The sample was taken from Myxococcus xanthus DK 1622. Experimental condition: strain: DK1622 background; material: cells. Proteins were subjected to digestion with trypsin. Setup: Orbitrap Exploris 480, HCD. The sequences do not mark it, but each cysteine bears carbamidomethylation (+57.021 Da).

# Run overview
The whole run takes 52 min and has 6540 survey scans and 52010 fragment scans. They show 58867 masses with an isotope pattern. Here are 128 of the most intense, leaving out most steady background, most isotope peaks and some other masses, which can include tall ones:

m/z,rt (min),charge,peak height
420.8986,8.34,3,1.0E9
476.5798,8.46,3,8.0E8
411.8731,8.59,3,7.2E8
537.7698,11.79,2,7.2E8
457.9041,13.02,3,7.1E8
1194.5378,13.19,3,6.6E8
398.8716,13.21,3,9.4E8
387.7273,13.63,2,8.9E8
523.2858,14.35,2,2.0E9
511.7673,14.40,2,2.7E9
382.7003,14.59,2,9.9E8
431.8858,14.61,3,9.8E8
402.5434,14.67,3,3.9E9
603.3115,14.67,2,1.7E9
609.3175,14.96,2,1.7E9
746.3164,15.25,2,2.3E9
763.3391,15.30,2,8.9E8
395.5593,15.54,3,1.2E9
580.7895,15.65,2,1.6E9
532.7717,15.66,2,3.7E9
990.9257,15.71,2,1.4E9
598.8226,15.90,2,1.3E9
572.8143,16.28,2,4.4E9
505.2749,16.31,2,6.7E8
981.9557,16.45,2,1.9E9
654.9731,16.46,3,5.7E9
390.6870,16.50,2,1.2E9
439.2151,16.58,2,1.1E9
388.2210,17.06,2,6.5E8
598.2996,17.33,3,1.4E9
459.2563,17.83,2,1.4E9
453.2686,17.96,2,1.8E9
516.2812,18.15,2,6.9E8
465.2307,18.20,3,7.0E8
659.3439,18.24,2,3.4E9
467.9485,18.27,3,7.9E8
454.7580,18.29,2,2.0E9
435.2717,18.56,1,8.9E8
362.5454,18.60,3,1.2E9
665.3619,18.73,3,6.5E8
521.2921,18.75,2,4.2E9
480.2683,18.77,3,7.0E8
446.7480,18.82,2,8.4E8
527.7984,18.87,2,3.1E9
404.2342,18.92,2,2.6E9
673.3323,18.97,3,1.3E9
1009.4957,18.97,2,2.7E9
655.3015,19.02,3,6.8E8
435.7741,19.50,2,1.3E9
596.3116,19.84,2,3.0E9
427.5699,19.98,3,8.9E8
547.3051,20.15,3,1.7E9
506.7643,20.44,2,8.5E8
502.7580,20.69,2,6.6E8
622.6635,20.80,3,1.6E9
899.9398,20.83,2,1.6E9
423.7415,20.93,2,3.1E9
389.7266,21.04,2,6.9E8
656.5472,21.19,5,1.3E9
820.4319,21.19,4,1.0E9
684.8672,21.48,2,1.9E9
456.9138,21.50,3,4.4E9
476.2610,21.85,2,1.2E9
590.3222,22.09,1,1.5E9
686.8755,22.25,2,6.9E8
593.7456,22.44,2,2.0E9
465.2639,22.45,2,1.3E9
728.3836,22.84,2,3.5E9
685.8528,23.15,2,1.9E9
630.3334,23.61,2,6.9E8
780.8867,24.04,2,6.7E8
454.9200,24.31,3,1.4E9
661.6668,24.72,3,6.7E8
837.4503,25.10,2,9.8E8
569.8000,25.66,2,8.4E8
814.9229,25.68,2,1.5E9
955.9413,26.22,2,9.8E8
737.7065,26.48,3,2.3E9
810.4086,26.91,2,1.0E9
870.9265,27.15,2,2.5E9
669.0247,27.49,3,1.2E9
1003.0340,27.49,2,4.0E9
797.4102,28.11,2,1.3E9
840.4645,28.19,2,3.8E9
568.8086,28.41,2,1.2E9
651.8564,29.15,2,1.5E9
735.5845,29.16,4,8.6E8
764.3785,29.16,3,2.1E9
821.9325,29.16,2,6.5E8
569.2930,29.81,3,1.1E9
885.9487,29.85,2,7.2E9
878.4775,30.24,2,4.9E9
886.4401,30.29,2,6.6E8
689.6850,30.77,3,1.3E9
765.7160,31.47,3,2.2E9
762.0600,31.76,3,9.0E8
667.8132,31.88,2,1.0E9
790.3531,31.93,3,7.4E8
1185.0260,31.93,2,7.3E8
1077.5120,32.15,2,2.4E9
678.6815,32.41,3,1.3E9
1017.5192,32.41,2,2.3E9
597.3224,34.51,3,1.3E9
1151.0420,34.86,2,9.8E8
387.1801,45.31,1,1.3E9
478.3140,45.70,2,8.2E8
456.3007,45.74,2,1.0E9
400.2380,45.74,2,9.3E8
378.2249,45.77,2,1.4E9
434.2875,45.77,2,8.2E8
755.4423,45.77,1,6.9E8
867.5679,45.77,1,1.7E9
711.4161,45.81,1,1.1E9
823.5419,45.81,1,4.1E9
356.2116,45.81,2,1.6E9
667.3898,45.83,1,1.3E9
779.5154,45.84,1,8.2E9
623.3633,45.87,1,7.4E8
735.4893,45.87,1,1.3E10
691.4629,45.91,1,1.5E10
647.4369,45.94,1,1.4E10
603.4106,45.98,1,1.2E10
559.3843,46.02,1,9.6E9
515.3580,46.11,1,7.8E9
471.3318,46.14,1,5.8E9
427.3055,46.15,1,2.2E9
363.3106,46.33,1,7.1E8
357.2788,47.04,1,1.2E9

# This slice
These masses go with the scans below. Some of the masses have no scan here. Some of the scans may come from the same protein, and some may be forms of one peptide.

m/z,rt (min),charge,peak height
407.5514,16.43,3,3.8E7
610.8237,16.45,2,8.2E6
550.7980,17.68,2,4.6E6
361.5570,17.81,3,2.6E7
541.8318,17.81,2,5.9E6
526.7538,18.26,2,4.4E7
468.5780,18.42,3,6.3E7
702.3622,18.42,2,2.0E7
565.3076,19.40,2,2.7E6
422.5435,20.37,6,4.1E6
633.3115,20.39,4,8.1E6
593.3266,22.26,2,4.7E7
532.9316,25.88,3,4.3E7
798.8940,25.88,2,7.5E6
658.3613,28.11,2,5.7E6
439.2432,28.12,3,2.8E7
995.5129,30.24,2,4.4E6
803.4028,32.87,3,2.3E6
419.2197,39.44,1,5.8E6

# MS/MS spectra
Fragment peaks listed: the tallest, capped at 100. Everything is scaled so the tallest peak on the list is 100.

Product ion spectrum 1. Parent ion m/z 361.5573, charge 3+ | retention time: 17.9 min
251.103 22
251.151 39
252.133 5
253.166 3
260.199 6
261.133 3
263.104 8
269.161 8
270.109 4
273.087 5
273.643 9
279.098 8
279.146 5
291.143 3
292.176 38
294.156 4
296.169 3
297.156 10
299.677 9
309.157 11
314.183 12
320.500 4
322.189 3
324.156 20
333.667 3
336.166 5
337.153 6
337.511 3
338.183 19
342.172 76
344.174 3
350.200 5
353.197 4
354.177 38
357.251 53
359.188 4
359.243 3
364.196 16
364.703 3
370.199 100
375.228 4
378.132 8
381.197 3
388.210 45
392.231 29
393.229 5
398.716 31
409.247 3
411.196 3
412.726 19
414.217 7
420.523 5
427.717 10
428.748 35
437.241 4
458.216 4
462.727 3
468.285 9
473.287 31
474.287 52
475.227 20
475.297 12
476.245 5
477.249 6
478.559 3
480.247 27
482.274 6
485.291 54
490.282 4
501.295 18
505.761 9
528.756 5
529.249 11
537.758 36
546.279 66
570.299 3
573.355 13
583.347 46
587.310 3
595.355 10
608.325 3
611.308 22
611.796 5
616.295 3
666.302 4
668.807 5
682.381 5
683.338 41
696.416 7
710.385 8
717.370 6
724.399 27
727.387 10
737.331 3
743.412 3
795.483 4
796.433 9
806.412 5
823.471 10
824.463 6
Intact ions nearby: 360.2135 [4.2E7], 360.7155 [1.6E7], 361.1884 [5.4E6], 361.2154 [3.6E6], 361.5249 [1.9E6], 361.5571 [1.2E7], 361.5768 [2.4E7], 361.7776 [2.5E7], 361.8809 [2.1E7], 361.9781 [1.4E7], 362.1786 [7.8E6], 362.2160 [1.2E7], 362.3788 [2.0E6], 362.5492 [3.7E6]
Sequence: ILLRPDEVK, 0.90
Matched peaks: 485.291 = y8^2, 428.748 = y7^2, 294.156 = y5^2, 375.228 = y3, 587.310 = y5, 743.412 = y6
Apparently also in the isolation window: HIHLPEPIK (3+), giving 251.151 = b2, 260.199 = y2, 357.251 = y3, 388.210 = b3, 501.295 = b4, 583.347 = y5

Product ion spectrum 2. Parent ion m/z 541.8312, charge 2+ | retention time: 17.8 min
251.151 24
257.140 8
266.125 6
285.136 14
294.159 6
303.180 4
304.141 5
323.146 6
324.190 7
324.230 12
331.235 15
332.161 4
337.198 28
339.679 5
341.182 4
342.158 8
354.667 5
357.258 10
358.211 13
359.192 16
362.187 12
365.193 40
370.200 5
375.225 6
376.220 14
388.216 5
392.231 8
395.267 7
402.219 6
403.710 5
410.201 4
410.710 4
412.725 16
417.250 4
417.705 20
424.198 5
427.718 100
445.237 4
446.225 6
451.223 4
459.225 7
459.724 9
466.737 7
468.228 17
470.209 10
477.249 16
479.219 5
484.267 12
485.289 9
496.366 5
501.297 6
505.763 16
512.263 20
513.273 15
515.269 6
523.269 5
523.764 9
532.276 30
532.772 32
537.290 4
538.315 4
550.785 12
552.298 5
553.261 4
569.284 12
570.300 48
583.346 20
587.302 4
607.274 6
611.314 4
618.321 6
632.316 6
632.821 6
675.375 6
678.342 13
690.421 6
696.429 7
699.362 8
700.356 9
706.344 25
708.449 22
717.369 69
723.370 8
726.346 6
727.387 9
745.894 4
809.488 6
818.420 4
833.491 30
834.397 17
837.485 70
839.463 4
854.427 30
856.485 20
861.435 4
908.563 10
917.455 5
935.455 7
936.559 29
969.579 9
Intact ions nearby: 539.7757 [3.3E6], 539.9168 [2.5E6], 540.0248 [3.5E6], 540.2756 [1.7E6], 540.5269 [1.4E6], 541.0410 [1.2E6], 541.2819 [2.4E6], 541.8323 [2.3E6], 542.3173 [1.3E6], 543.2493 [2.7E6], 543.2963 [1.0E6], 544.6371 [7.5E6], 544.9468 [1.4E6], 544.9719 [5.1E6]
The same neutral mass as scan 1, at another charge and at about the same time. The peaks in common include that scan's y3, y5, y5^2 and y8^2.
Sequence: ILLRPDEVK, 0.99
Matched peaks: 837.485 = b7, 936.559 = b8, 708.449 = b6, 856.485 = y7, 569.284 = y5-18, 908.563 = a8, 485.289 = y8^2, 969.579 = y8, 375.225 = y3, 690.421 = b6-18, 809.488 = a7, 294.159 = y5^2, 496.366 = b4, 587.302 = y5, 839.463 = y7-17

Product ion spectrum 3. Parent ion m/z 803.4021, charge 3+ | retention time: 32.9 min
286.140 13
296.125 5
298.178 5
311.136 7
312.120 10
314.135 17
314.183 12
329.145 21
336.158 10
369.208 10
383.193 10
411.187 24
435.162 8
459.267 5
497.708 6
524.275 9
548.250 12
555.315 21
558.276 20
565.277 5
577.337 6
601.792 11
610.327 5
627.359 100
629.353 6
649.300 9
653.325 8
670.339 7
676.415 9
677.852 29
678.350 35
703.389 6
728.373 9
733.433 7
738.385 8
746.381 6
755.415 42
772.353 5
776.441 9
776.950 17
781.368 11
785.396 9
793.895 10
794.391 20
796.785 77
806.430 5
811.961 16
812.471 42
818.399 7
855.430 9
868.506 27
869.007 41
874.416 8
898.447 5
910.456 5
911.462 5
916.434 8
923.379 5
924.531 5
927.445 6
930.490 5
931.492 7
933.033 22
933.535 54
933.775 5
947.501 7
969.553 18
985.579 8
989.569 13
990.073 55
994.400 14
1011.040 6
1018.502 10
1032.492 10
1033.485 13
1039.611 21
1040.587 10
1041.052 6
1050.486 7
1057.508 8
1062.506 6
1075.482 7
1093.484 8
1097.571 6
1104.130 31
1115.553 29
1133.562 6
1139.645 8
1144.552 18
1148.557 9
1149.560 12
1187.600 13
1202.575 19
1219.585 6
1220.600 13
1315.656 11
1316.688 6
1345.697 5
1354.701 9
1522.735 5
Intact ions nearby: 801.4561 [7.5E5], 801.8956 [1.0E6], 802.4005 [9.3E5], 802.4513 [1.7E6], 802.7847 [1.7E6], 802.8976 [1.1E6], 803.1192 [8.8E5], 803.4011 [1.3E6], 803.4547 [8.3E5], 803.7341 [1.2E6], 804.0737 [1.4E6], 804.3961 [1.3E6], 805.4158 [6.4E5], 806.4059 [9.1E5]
Sequence: AYTPTDPGLFSASMTLQPANAVR, 0.90
Matched peaks: 627.359 = y6, 755.415 = y7, 868.506 = y8, 969.553 = y9, 1187.600 = y11, 314.183 = y6^2, 336.158 = b3, 916.434 = b9, 738.385 = y7-17, 1345.697 = y13, 898.447 = b9-18, 610.327 = y6-17, 459.267 = y4

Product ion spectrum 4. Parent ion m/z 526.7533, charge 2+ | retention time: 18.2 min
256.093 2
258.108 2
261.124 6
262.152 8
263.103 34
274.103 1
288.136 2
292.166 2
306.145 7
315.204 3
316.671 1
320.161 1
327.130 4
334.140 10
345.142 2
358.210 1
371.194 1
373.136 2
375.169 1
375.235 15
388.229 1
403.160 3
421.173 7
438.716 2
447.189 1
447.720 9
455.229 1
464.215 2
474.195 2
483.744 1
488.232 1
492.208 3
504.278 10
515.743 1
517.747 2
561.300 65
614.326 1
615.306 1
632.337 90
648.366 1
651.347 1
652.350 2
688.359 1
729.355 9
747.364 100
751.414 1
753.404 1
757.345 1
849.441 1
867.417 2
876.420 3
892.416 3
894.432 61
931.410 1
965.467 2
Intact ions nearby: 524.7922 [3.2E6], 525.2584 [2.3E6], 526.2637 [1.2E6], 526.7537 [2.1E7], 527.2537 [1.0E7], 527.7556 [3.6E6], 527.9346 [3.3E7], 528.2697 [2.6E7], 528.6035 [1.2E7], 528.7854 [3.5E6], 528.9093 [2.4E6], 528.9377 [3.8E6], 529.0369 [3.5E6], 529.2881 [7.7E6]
Sequence: SAFDAGELSR, 0.99
Matched peaks: 747.364 = y7, 632.337 = y6, 561.300 = y5, 894.432 = y8, 263.103 = FD internal, 375.235 = y3, 504.278 = y4, 334.140 = AFD internal, 447.720 = y8^2, 729.355 = y7-18, 262.152 = y2, 421.173 = b4, 306.145 = b3, 876.420 = y8-18, 403.160 = b4-18, 492.208 = b5, 517.747 = parent-18^2, 474.195 = b5-18, 373.136 = DAGE internal, 288.136 = b3-18, 438.716 = y8-18^2, 965.467 = y9, 258.108 = AGE internal, 464.215 = a5, 316.671 = y6^2, 614.326 = y6-18, 358.210 = y3-17, 615.306 = y6-17, 371.194 = AGEL internal

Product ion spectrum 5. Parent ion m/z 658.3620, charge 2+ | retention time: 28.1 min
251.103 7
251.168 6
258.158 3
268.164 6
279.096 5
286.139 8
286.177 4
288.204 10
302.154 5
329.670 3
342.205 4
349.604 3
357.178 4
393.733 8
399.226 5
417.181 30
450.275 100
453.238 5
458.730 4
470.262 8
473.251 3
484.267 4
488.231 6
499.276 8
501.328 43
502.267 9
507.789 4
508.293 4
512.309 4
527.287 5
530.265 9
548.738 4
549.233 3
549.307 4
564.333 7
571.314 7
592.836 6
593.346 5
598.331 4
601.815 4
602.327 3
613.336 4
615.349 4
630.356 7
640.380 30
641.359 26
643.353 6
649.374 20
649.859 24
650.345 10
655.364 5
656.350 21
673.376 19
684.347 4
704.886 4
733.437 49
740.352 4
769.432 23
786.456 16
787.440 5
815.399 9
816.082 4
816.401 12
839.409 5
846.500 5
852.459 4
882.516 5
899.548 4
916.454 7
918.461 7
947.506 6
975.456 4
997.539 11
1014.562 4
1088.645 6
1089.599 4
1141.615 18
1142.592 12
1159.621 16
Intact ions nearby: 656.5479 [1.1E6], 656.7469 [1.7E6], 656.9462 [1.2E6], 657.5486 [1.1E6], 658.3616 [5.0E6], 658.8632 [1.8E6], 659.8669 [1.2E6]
Sequence: MGLDILGDAVRR, 0.99
Matched peaks: 450.275 = y8^2, 501.328 = y4, 417.181 = b4, 649.859 = parent-17^2, 769.432 = y7-17, 656.350 = y6-17, 673.376 = y6, 1141.615 = b11, 786.456 = y7, 997.539 = y9-17, 502.267 = a5, 815.399 = b8, 530.265 = b5, 393.733 = y7^2, 499.276 = y9-17^2, 286.139 = GLD internal, 564.333 = y10^2, 571.314 = b11^2, 592.836 = y11^2, 643.353 = b6, 655.364 = y6-18, 399.226 = GLDI internal, 302.154 = b3, 882.516 = y8-17, 899.548 = y8, 508.293 = y9^2 iso1, 507.789 = y9^2, 1014.562 = y9, 342.205 = LDI internal
Apparently also in the isolation window: QVELLPAPPPVR (2+), giving 357.178 = b3, 470.262 = b4, 733.437 = y7, 1088.645 = y10

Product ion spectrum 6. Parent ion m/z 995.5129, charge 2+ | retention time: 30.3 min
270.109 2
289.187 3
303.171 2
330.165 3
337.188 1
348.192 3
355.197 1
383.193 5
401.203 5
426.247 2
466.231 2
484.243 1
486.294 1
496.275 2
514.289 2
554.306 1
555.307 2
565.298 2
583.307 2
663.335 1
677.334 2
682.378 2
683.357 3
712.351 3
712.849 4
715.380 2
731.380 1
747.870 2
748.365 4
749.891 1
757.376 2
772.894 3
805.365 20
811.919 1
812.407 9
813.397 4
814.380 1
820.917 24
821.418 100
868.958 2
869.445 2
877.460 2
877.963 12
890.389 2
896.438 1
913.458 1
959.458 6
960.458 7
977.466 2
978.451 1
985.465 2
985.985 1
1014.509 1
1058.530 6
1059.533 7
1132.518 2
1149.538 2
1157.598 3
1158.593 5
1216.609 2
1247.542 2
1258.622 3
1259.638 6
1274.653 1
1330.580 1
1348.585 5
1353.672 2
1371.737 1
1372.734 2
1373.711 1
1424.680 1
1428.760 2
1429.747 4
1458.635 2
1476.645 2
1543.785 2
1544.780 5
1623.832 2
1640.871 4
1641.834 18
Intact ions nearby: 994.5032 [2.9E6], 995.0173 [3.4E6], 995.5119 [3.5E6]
Sequence: YALPN(+0.98)GLTVVFEEQHAAK via the M+2 peak, 0.90
Matched peaks: 821.418 = y15^2 iso1, 820.917 = y15^2, 877.963 = y16^2 iso1, 812.407 = y15-17^2, 960.458 = y8 iso1, 1059.533 = y9 iso1, 959.458 = y8, 1058.530 = y9, 1544.780 = b14-18, 383.193 = LPN(+0.98)G internal, 1158.593 = y10 iso1, 348.192 = b3, 683.357 = y6, 1157.598 = y10, 289.187 = y3, 426.247 = y4, 270.109 = PN(+0.98)G internal, 583.307 = PN(+0.98)GLTV internal, 1428.760 = y13, 877.460 = y16^2, 1372.734 = y12 iso1, 868.958 = y16-17^2, 1543.785 = y14, 555.307 = y5 iso1, 1371.737 = y12, 484.243 = PN(+0.98)GLT internal, 913.458 = b9-17, 554.306 = y5, 811.919 = y15-18^2, 985.985 = parent-17^2

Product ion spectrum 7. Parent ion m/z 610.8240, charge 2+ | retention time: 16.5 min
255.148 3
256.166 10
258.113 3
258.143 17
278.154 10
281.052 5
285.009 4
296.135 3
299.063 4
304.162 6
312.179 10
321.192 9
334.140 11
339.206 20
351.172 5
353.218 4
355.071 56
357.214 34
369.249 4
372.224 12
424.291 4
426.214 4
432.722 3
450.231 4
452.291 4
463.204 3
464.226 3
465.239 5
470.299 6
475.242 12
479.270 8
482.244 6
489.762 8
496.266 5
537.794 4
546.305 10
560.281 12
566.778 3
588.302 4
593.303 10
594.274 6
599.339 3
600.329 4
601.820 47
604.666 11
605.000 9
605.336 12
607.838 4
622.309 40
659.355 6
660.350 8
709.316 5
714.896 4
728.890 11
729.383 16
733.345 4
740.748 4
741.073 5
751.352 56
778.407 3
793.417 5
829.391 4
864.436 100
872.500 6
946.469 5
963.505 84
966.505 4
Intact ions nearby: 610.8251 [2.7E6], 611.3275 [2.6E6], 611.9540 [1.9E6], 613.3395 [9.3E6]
Sequence: EKVLEFYHR, 0.99
Matched peaks: 864.436 = y6, 963.505 = y7, 751.352 = y5, 601.820 = parent-18^2, 622.309 = y4, 357.214 = b3, 339.206 = b3-18, 258.143 = b2, 729.383 = b6-17, 475.242 = y3, 546.305 = y8^2, 312.179 = y2, 470.299 = b4, 733.345 = y5-18, 537.794 = y8-17^2, 452.291 = b4-18, 599.339 = b5, 432.722 = y6^2

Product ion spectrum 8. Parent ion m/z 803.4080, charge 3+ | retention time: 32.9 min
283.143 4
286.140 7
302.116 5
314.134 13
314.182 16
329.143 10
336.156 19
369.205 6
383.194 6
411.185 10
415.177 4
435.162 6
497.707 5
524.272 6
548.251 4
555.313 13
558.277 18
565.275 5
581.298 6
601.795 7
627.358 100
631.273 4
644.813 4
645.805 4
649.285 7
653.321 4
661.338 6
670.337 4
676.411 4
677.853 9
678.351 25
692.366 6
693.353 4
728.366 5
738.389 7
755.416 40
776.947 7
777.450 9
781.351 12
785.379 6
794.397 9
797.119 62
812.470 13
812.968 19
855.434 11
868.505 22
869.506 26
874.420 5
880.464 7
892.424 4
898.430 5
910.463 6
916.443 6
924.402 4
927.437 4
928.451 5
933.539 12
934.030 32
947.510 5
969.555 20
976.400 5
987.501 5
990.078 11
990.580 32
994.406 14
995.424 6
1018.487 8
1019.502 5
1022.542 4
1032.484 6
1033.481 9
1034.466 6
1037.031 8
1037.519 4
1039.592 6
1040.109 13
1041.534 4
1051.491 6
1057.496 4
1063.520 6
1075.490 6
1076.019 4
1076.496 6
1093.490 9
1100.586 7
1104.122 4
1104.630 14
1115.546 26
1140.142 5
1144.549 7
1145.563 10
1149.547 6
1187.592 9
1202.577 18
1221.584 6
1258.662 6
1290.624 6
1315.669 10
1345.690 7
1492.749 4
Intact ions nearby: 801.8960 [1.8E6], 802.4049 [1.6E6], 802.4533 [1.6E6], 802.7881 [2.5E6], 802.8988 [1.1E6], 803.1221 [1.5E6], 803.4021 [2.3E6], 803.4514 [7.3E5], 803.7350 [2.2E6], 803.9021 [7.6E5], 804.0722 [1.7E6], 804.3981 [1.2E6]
Same precursor as scan 3 and at about the same time. Shared peaks include that scan's b3, b9, y6, y6^2, y7, y8, y9 and y13.
Sequence: AYTPTDPGLFSASMTLQPANAVR, 0.90
Matched peaks: 627.358 = y6, 755.416 = y7, 868.505 = y8, 969.555 = y9, 336.156 = b3, 314.182 = y6^2, 314.134 = PTD internal, 1037.031 = y20^2, 1100.586 = y10, 649.285 = b6, 738.389 = y7-17, 1345.690 = y13, 880.464 = y17^2, 916.443 = b9, 1221.584 = b12, 1258.662 = y12, 581.298 = PTDPGL internal, 383.194 = DPGL internal, 1063.520 = b10, 898.430 = b9-18, 631.273 = b6-18, 1492.749 = y14, 283.143 = PAN internal

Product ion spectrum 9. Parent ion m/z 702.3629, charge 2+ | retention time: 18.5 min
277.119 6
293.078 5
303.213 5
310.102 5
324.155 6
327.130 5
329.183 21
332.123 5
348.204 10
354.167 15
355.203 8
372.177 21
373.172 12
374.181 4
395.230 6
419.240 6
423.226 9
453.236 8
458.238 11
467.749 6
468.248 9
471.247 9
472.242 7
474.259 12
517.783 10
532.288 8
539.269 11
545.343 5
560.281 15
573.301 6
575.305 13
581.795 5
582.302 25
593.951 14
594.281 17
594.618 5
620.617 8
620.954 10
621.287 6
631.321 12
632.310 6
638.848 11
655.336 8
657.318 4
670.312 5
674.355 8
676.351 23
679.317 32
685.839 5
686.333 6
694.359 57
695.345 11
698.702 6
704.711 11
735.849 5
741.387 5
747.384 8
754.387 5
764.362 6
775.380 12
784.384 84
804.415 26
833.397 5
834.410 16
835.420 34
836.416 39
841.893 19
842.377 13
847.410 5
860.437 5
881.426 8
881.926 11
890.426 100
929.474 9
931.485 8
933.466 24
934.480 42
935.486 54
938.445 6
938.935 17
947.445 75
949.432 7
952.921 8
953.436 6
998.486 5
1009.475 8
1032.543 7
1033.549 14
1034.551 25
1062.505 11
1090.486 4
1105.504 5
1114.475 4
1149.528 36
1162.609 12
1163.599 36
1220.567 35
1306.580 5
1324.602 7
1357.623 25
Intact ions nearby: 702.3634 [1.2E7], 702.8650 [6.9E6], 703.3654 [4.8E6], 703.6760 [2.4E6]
Sequence: EIEVVCEEIKR, 0.90
Matched peaks: 933.466 = y7, 372.177 = b3, 329.183 = y5-17^2, 834.410 = y6, 354.167 = b3-18, 458.238 = y7-18^2, 471.247 = b4, 453.236 = b4-18, 1032.543 = y8, 545.343 = y4, 303.213 = y2
Apparently also in the isolation window: TLNPDPLHASEEGATTTEPK (3+), giving 474.259 = y4, 575.305 = y5, 676.351 = y6, 747.384 = y7, 1149.528 = y11, 1220.567 = y12, 1357.623 = y13

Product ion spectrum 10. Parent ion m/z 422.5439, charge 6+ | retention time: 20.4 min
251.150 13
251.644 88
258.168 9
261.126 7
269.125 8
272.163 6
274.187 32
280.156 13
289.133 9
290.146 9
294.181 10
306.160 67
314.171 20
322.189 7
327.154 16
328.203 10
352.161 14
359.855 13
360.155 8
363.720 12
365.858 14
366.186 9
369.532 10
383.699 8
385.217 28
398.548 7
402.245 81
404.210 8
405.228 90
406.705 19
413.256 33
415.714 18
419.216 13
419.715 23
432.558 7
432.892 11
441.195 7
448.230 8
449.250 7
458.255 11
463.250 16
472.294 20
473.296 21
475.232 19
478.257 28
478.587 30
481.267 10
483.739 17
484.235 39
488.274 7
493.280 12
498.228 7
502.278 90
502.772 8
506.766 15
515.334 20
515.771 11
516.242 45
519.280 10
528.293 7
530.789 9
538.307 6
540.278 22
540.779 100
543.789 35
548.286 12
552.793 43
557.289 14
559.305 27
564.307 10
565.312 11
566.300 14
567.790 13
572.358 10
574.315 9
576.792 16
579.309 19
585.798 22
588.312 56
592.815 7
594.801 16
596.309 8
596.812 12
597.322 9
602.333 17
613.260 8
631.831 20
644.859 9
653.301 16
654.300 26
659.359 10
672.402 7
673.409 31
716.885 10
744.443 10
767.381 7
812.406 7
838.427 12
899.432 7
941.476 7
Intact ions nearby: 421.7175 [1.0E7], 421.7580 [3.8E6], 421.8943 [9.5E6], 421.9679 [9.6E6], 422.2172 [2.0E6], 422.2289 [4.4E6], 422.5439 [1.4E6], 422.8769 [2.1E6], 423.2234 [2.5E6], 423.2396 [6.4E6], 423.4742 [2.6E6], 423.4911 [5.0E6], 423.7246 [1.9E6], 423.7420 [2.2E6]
Sequence: AGSADERPDQAGLAHLHEHMLFK, 0.90
Matched peaks: 478.587 = y12^3 iso1, 478.257 = y12^3, 631.831 = y10^2, 596.812 = y9^2 iso1, 294.181 = y2, 716.885 = y12^2, 269.125 = b4-18, 596.309 = y9^2, 941.476 = y7, 441.195 = b9-18^2, 538.307 = y4

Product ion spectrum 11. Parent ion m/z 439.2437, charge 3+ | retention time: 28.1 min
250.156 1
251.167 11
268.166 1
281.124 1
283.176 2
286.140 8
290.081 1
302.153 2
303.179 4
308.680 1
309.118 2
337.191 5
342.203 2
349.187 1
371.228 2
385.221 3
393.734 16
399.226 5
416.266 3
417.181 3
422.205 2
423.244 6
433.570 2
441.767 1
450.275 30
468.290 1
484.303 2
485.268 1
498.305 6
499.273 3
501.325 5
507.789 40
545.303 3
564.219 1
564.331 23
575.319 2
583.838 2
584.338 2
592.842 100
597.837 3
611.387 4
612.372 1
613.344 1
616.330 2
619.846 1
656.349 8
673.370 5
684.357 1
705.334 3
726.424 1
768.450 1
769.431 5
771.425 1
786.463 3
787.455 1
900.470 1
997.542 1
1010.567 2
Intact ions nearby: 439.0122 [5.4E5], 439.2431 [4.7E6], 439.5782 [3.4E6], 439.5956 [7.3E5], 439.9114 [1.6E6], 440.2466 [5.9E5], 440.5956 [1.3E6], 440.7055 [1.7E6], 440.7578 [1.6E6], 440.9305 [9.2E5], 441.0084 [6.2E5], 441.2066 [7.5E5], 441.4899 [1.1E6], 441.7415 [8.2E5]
The same neutral mass as scan 5, at another charge and at about the same time. The peaks in common include that scan's y4, y6, y7, y7^2, y8^2, y9^2, y10^2 and y11^2.
Sequence: MGLDILGDAVRR, 0.99
Matched peaks: 592.842 = y11^2, 507.789 = y9^2, 450.275 = y8^2, 564.331 = y10^2, 393.734 = y7^2, 251.167 = y4^2, 286.140 = GLD internal, 656.349 = y6-17, 337.191 = y6^2, 769.431 = y7-17, 501.325 = y4, 399.226 = GLDI internal, 673.370 = y6, 385.221 = y7-17^2, 786.463 = y7, 499.273 = y9-17^2, 417.181 = b4, 302.153 = b3, 433.570 = parent-17^3, 584.338 = y11-18^2 iso1, 484.303 = y4-17, 342.203 = LDI internal, 583.838 = y11-18^2, 308.680 = y5^2, 768.450 = y7-18, 997.542 = y9-17, 441.767 = y8-17^2

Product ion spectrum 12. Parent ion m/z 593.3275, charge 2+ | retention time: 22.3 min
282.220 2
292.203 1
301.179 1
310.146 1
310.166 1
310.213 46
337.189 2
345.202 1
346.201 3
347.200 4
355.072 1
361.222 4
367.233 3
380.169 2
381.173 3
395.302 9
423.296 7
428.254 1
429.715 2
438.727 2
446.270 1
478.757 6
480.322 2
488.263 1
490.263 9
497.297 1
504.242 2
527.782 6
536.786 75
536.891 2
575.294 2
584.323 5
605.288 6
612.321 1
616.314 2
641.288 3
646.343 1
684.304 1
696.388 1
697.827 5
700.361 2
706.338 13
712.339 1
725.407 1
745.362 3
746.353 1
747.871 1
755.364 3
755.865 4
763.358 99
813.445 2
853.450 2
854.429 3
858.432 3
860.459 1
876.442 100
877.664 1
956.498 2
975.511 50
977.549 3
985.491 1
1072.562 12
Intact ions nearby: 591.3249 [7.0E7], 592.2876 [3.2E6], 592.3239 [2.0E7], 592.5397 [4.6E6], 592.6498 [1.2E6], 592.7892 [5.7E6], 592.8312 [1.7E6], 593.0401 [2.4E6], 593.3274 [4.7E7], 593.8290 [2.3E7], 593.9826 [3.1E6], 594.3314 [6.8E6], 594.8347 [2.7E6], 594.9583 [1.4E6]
Sequence: LPVIGTDESVR, 0.99
Matched peaks: 876.442 = y8, 763.358 = y7, 536.786 = y10^2, 975.511 = y9, 310.213 = b3, 706.338 = y6, 1072.562 = y10, 490.263 = y4, 395.302 = a4, 423.296 = b4, 527.782 = y10-18^2, 605.288 = y5, 584.323 = parent-18^2, 361.222 = y3, 858.432 = y8-18, 367.233 = PVIG internal, 438.727 = y8^2, 282.220 = a3, 429.715 = y8-18^2, 480.322 = b5, 696.388 = b7, 488.263 = y9^2, 292.203 = b3-18

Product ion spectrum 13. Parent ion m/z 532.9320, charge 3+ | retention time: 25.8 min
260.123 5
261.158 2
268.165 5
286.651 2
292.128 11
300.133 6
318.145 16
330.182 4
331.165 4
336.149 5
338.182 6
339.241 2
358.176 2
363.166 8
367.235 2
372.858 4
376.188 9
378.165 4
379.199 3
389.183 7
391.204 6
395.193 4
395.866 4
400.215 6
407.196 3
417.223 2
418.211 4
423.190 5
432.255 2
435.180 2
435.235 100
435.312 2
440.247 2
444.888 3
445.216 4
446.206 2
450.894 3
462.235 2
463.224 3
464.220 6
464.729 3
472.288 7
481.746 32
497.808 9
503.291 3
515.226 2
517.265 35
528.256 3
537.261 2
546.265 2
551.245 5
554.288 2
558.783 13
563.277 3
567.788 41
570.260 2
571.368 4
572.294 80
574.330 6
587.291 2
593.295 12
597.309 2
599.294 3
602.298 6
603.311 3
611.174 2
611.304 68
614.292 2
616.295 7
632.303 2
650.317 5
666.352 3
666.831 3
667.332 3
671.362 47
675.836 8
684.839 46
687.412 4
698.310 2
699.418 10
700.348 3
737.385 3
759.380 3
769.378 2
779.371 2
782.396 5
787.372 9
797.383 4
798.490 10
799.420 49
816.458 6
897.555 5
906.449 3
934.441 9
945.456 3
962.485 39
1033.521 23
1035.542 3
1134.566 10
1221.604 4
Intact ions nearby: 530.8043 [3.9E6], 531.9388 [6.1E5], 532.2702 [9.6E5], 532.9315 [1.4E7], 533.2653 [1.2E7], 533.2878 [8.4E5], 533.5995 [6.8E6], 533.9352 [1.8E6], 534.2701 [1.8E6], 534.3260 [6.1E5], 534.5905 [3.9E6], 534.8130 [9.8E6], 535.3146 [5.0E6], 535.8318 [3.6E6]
Sequence: DLFSTAYQVHPYR, 0.99
Matched peaks: 435.235 = y3, 572.294 = y4, 611.304 = y10^2, 799.420 = y6, 671.362 = y5, 684.839 = y11^2, 567.788 = y9^2, 962.485 = y7, 517.265 = y8^2, 481.746 = y7^2, 1033.521 = y8, 558.783 = y9-18^2, 292.128 = YQ internal, 1134.566 = y9, 376.188 = b3, 363.166 = AYQ internal, 675.836 = y11-18^2, 602.298 = y10-18^2, 338.182 = y2, 400.215 = y6^2, 782.396 = y6-17, 260.123 = STA internal, 423.190 = STAY internal, 1221.604 = y10, 418.211 = y3-17, 528.256 = YQVH internal, 945.456 = y7-17, 407.196 = FSTA internal, 463.224 = b4, 462.235 = AYQV internal, 417.223 = y3-18, 286.651 = y4^2, 358.176 = b3-18, 554.288 = y4-18, 261.158 = LF internal

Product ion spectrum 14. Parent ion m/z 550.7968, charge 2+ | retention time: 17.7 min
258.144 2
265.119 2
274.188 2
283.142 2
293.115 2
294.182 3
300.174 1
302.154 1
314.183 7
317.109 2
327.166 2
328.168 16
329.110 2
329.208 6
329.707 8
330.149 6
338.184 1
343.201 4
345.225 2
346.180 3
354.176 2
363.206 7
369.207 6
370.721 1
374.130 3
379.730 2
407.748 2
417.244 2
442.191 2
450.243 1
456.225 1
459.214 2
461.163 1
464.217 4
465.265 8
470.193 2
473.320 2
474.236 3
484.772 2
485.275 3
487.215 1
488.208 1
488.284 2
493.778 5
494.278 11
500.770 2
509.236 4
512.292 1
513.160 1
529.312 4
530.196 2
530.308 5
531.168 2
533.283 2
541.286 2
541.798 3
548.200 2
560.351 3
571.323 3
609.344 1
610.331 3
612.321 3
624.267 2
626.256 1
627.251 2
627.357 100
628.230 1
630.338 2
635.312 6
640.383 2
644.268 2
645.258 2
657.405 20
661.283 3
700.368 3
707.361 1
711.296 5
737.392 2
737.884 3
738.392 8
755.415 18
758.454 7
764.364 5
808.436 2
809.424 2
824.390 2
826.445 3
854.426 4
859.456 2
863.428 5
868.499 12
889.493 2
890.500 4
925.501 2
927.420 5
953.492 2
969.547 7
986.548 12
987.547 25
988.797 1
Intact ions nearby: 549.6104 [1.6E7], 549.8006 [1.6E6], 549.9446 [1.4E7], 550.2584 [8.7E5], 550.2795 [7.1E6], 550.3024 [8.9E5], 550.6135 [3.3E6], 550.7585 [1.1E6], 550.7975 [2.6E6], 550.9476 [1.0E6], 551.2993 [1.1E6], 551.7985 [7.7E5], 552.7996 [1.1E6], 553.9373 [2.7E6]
Compared with scan 3, the neutral mass is about 1307.61 Da lighter. Recurring here: that scan's y6, y6^2, y7, y8 and y9.
Sequence: MTLQPANAVR, 0.99
Matched peaks: 627.357 = y6, 755.415 = y7, 328.168 = b3-18, 868.499 = y8, 738.392 = y7-17, 314.183 = y6^2, 969.547 = y9, 530.308 = y5, 343.201 = TLQ internal, 474.236 = b4, 346.180 = b3, 610.331 = y6-17, 485.275 = y9^2, 541.798 = parent-18^2, 274.188 = y2, 345.225 = y3, 354.176 = PANA internal, 283.142 = PAN internal, 456.225 = b4-18

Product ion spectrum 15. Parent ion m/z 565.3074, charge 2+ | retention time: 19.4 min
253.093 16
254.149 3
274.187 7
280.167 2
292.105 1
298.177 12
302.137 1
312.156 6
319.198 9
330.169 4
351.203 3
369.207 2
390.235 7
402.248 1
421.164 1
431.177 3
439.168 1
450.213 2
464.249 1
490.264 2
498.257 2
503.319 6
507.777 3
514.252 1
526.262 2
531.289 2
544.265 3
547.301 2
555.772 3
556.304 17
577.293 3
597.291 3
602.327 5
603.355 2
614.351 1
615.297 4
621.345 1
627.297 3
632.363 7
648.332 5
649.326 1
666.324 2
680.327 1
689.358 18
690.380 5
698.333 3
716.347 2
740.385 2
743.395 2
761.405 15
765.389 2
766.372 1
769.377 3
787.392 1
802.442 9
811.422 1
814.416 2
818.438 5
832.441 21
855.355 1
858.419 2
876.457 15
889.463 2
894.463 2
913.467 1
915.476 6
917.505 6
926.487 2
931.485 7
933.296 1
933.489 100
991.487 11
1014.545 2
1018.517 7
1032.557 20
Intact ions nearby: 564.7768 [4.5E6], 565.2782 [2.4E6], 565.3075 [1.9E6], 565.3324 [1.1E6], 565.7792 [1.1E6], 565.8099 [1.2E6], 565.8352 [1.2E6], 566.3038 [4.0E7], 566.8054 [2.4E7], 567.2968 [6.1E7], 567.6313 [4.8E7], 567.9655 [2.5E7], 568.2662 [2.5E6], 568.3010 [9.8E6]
Sequence: PVTAEELATAK, 0.99
Matched peaks: 933.489 = y9, 832.441 = y8, 1032.557 = y10, 556.304 = parent-18^2, 761.405 = y7, 298.177 = b3, 319.198 = y3, 390.235 = y4, 632.363 = y6, 915.476 = y9-18, 503.319 = y5, 507.777 = y10-18^2, 351.203 = b4-18, 431.177 = TAEE internal, 627.297 = b6, 498.257 = b5, 280.167 = b3-18, 740.385 = b7, 1014.545 = y10-18, 743.395 = y7-18, 894.463 = b9-18, 811.422 = b8, 302.137 = TAE internal, 614.351 = y6-18

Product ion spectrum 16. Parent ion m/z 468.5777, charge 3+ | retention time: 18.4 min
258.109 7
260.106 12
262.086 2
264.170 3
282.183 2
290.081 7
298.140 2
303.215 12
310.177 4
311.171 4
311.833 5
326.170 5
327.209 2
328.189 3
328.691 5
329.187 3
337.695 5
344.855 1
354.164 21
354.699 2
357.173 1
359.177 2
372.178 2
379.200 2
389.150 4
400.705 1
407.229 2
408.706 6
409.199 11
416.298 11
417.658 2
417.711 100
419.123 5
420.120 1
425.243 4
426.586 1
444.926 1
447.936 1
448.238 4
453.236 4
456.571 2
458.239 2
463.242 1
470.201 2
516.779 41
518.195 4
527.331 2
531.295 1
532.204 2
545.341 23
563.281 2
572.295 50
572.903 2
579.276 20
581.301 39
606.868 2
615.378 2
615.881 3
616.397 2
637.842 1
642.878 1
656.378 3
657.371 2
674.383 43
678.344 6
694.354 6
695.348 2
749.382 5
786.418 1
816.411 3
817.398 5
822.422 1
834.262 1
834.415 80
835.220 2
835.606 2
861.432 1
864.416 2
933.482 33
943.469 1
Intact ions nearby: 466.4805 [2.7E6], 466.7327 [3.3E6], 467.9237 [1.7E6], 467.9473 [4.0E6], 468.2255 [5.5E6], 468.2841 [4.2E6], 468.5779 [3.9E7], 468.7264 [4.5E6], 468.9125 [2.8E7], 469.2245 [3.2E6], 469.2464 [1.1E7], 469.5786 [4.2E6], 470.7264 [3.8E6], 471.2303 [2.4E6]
Same neutral mass as scan 9, at another charge and at about the same time. Recurring here: scan 9's b3, y2, y4, y6 and y7.
Sequence: EIEVVCEEIKR, 0.99
Matched peaks: 417.711 = y6^2, 834.415 = y6, 572.295 = y9-18^2, 674.383 = y5, 516.779 = y8^2, 581.301 = y9^2, 933.482 = y7, 545.341 = y4, 354.164 = b3-18, 260.106 = VC internal, 303.215 = y2, 416.298 = y3, 409.199 = y6-17^2, 290.081 = CE internal, 408.706 = y6-18^2, 337.695 = y5^2, 419.123 = CEE internal, 328.691 = y5-18^2, 389.150 = VCE internal, 453.236 = b4-18, 310.177 = EVV-18 internal, 518.195 = VCEE internal, 656.378 = y5-18, 328.189 = EVV internal, 816.411 = y6-18, 264.170 = y4-18^2, 372.178 = b3, 458.239 = y7-18^2, 359.177 = VVC internal, 527.331 = y4-18, 262.086 = CE-28 internal, 532.204 = CEEI internal, 637.842 = y10^2, 344.855 = y8^3

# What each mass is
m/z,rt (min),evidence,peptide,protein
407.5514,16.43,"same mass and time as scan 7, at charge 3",EKVLEFYHR,"Peptidase, M16 (Pitrilysin) family (Q1DD72)"
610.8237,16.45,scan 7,EKVLEFYHR,"Peptidase, M16 (Pitrilysin) family (Q1DD72)"
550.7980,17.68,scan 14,MTLQPANAVR,"Peptidase, M16 (Pitrilysin) family (Q1DD72)"
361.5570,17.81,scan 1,ILLRPDEVK,"Peptidase, M16 (Pitrilysin) family (Q1DD72)"
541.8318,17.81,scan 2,ILLRPDEVK,"Peptidase, M16 (Pitrilysin) family (Q1DD72)"
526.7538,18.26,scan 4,SAFDAGELSR,"Peptidase, M16 (Pitrilysin) family (Q1DD72)"
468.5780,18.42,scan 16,EIEVVCEEIKR,"Peptidase, M16 (Pitrilysin) family (Q1DD72)"
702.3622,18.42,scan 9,EIEVVCEEIKR,"Peptidase, M16 (Pitrilysin) family (Q1DD72)"
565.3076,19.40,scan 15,PVTAEELATAK,"Peptidase, M16 (Pitrilysin) family (Q1DD72)"
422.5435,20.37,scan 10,AGSADERPDQAGLAHLHEHMLFK,"Peptidase, M16 (Pitrilysin) family (Q1DD72)"
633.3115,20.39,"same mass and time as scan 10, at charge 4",AGSADERPDQAGLAHLHEHMLFK,"Peptidase, M16 (Pitrilysin) family (Q1DD72)"
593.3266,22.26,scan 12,LPVIGTDESVR,"Peptidase, M16 (Pitrilysin) family (Q1DD72)"
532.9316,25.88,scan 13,DLFSTAYQVHPYR,"Peptidase, M16 (Pitrilysin) family (Q1DD72)"
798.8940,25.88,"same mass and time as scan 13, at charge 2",DLFSTAYQVHPYR,"Peptidase, M16 (Pitrilysin) family (Q1DD72)"
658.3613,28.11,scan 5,MGLDILGDAVRR,"Peptidase, M16 (Pitrilysin) family (Q1DD72)"
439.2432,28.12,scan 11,MGLDILGDAVRR,"Peptidase, M16 (Pitrilysin) family (Q1DD72)"
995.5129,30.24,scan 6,YALPN(+0.98)GLTVVFEEQHAAK via the M+2 peak,"Peptidase, M16 (Pitrilysin) family (Q1DD72)"
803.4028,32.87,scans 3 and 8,AYTPTDPGLFSASMTLQPANAVR,"Peptidase, M16 (Pitrilysin) family (Q1DD72)"
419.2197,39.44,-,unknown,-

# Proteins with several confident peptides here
- Scans 1, 2, 3, 4, 5, 6, 7, 8, 9, 10, 11, 12, 13, 14, 15 and 16: 12 peptides of Peptidase, M16 (Pitrilysin) family (MXAN_1141, Q1DD72). These scans cover residues 72-89, 99-121, 164-196, 208-231, 236-244, 297-305, 359-381 and 397-407 of its 934 residues.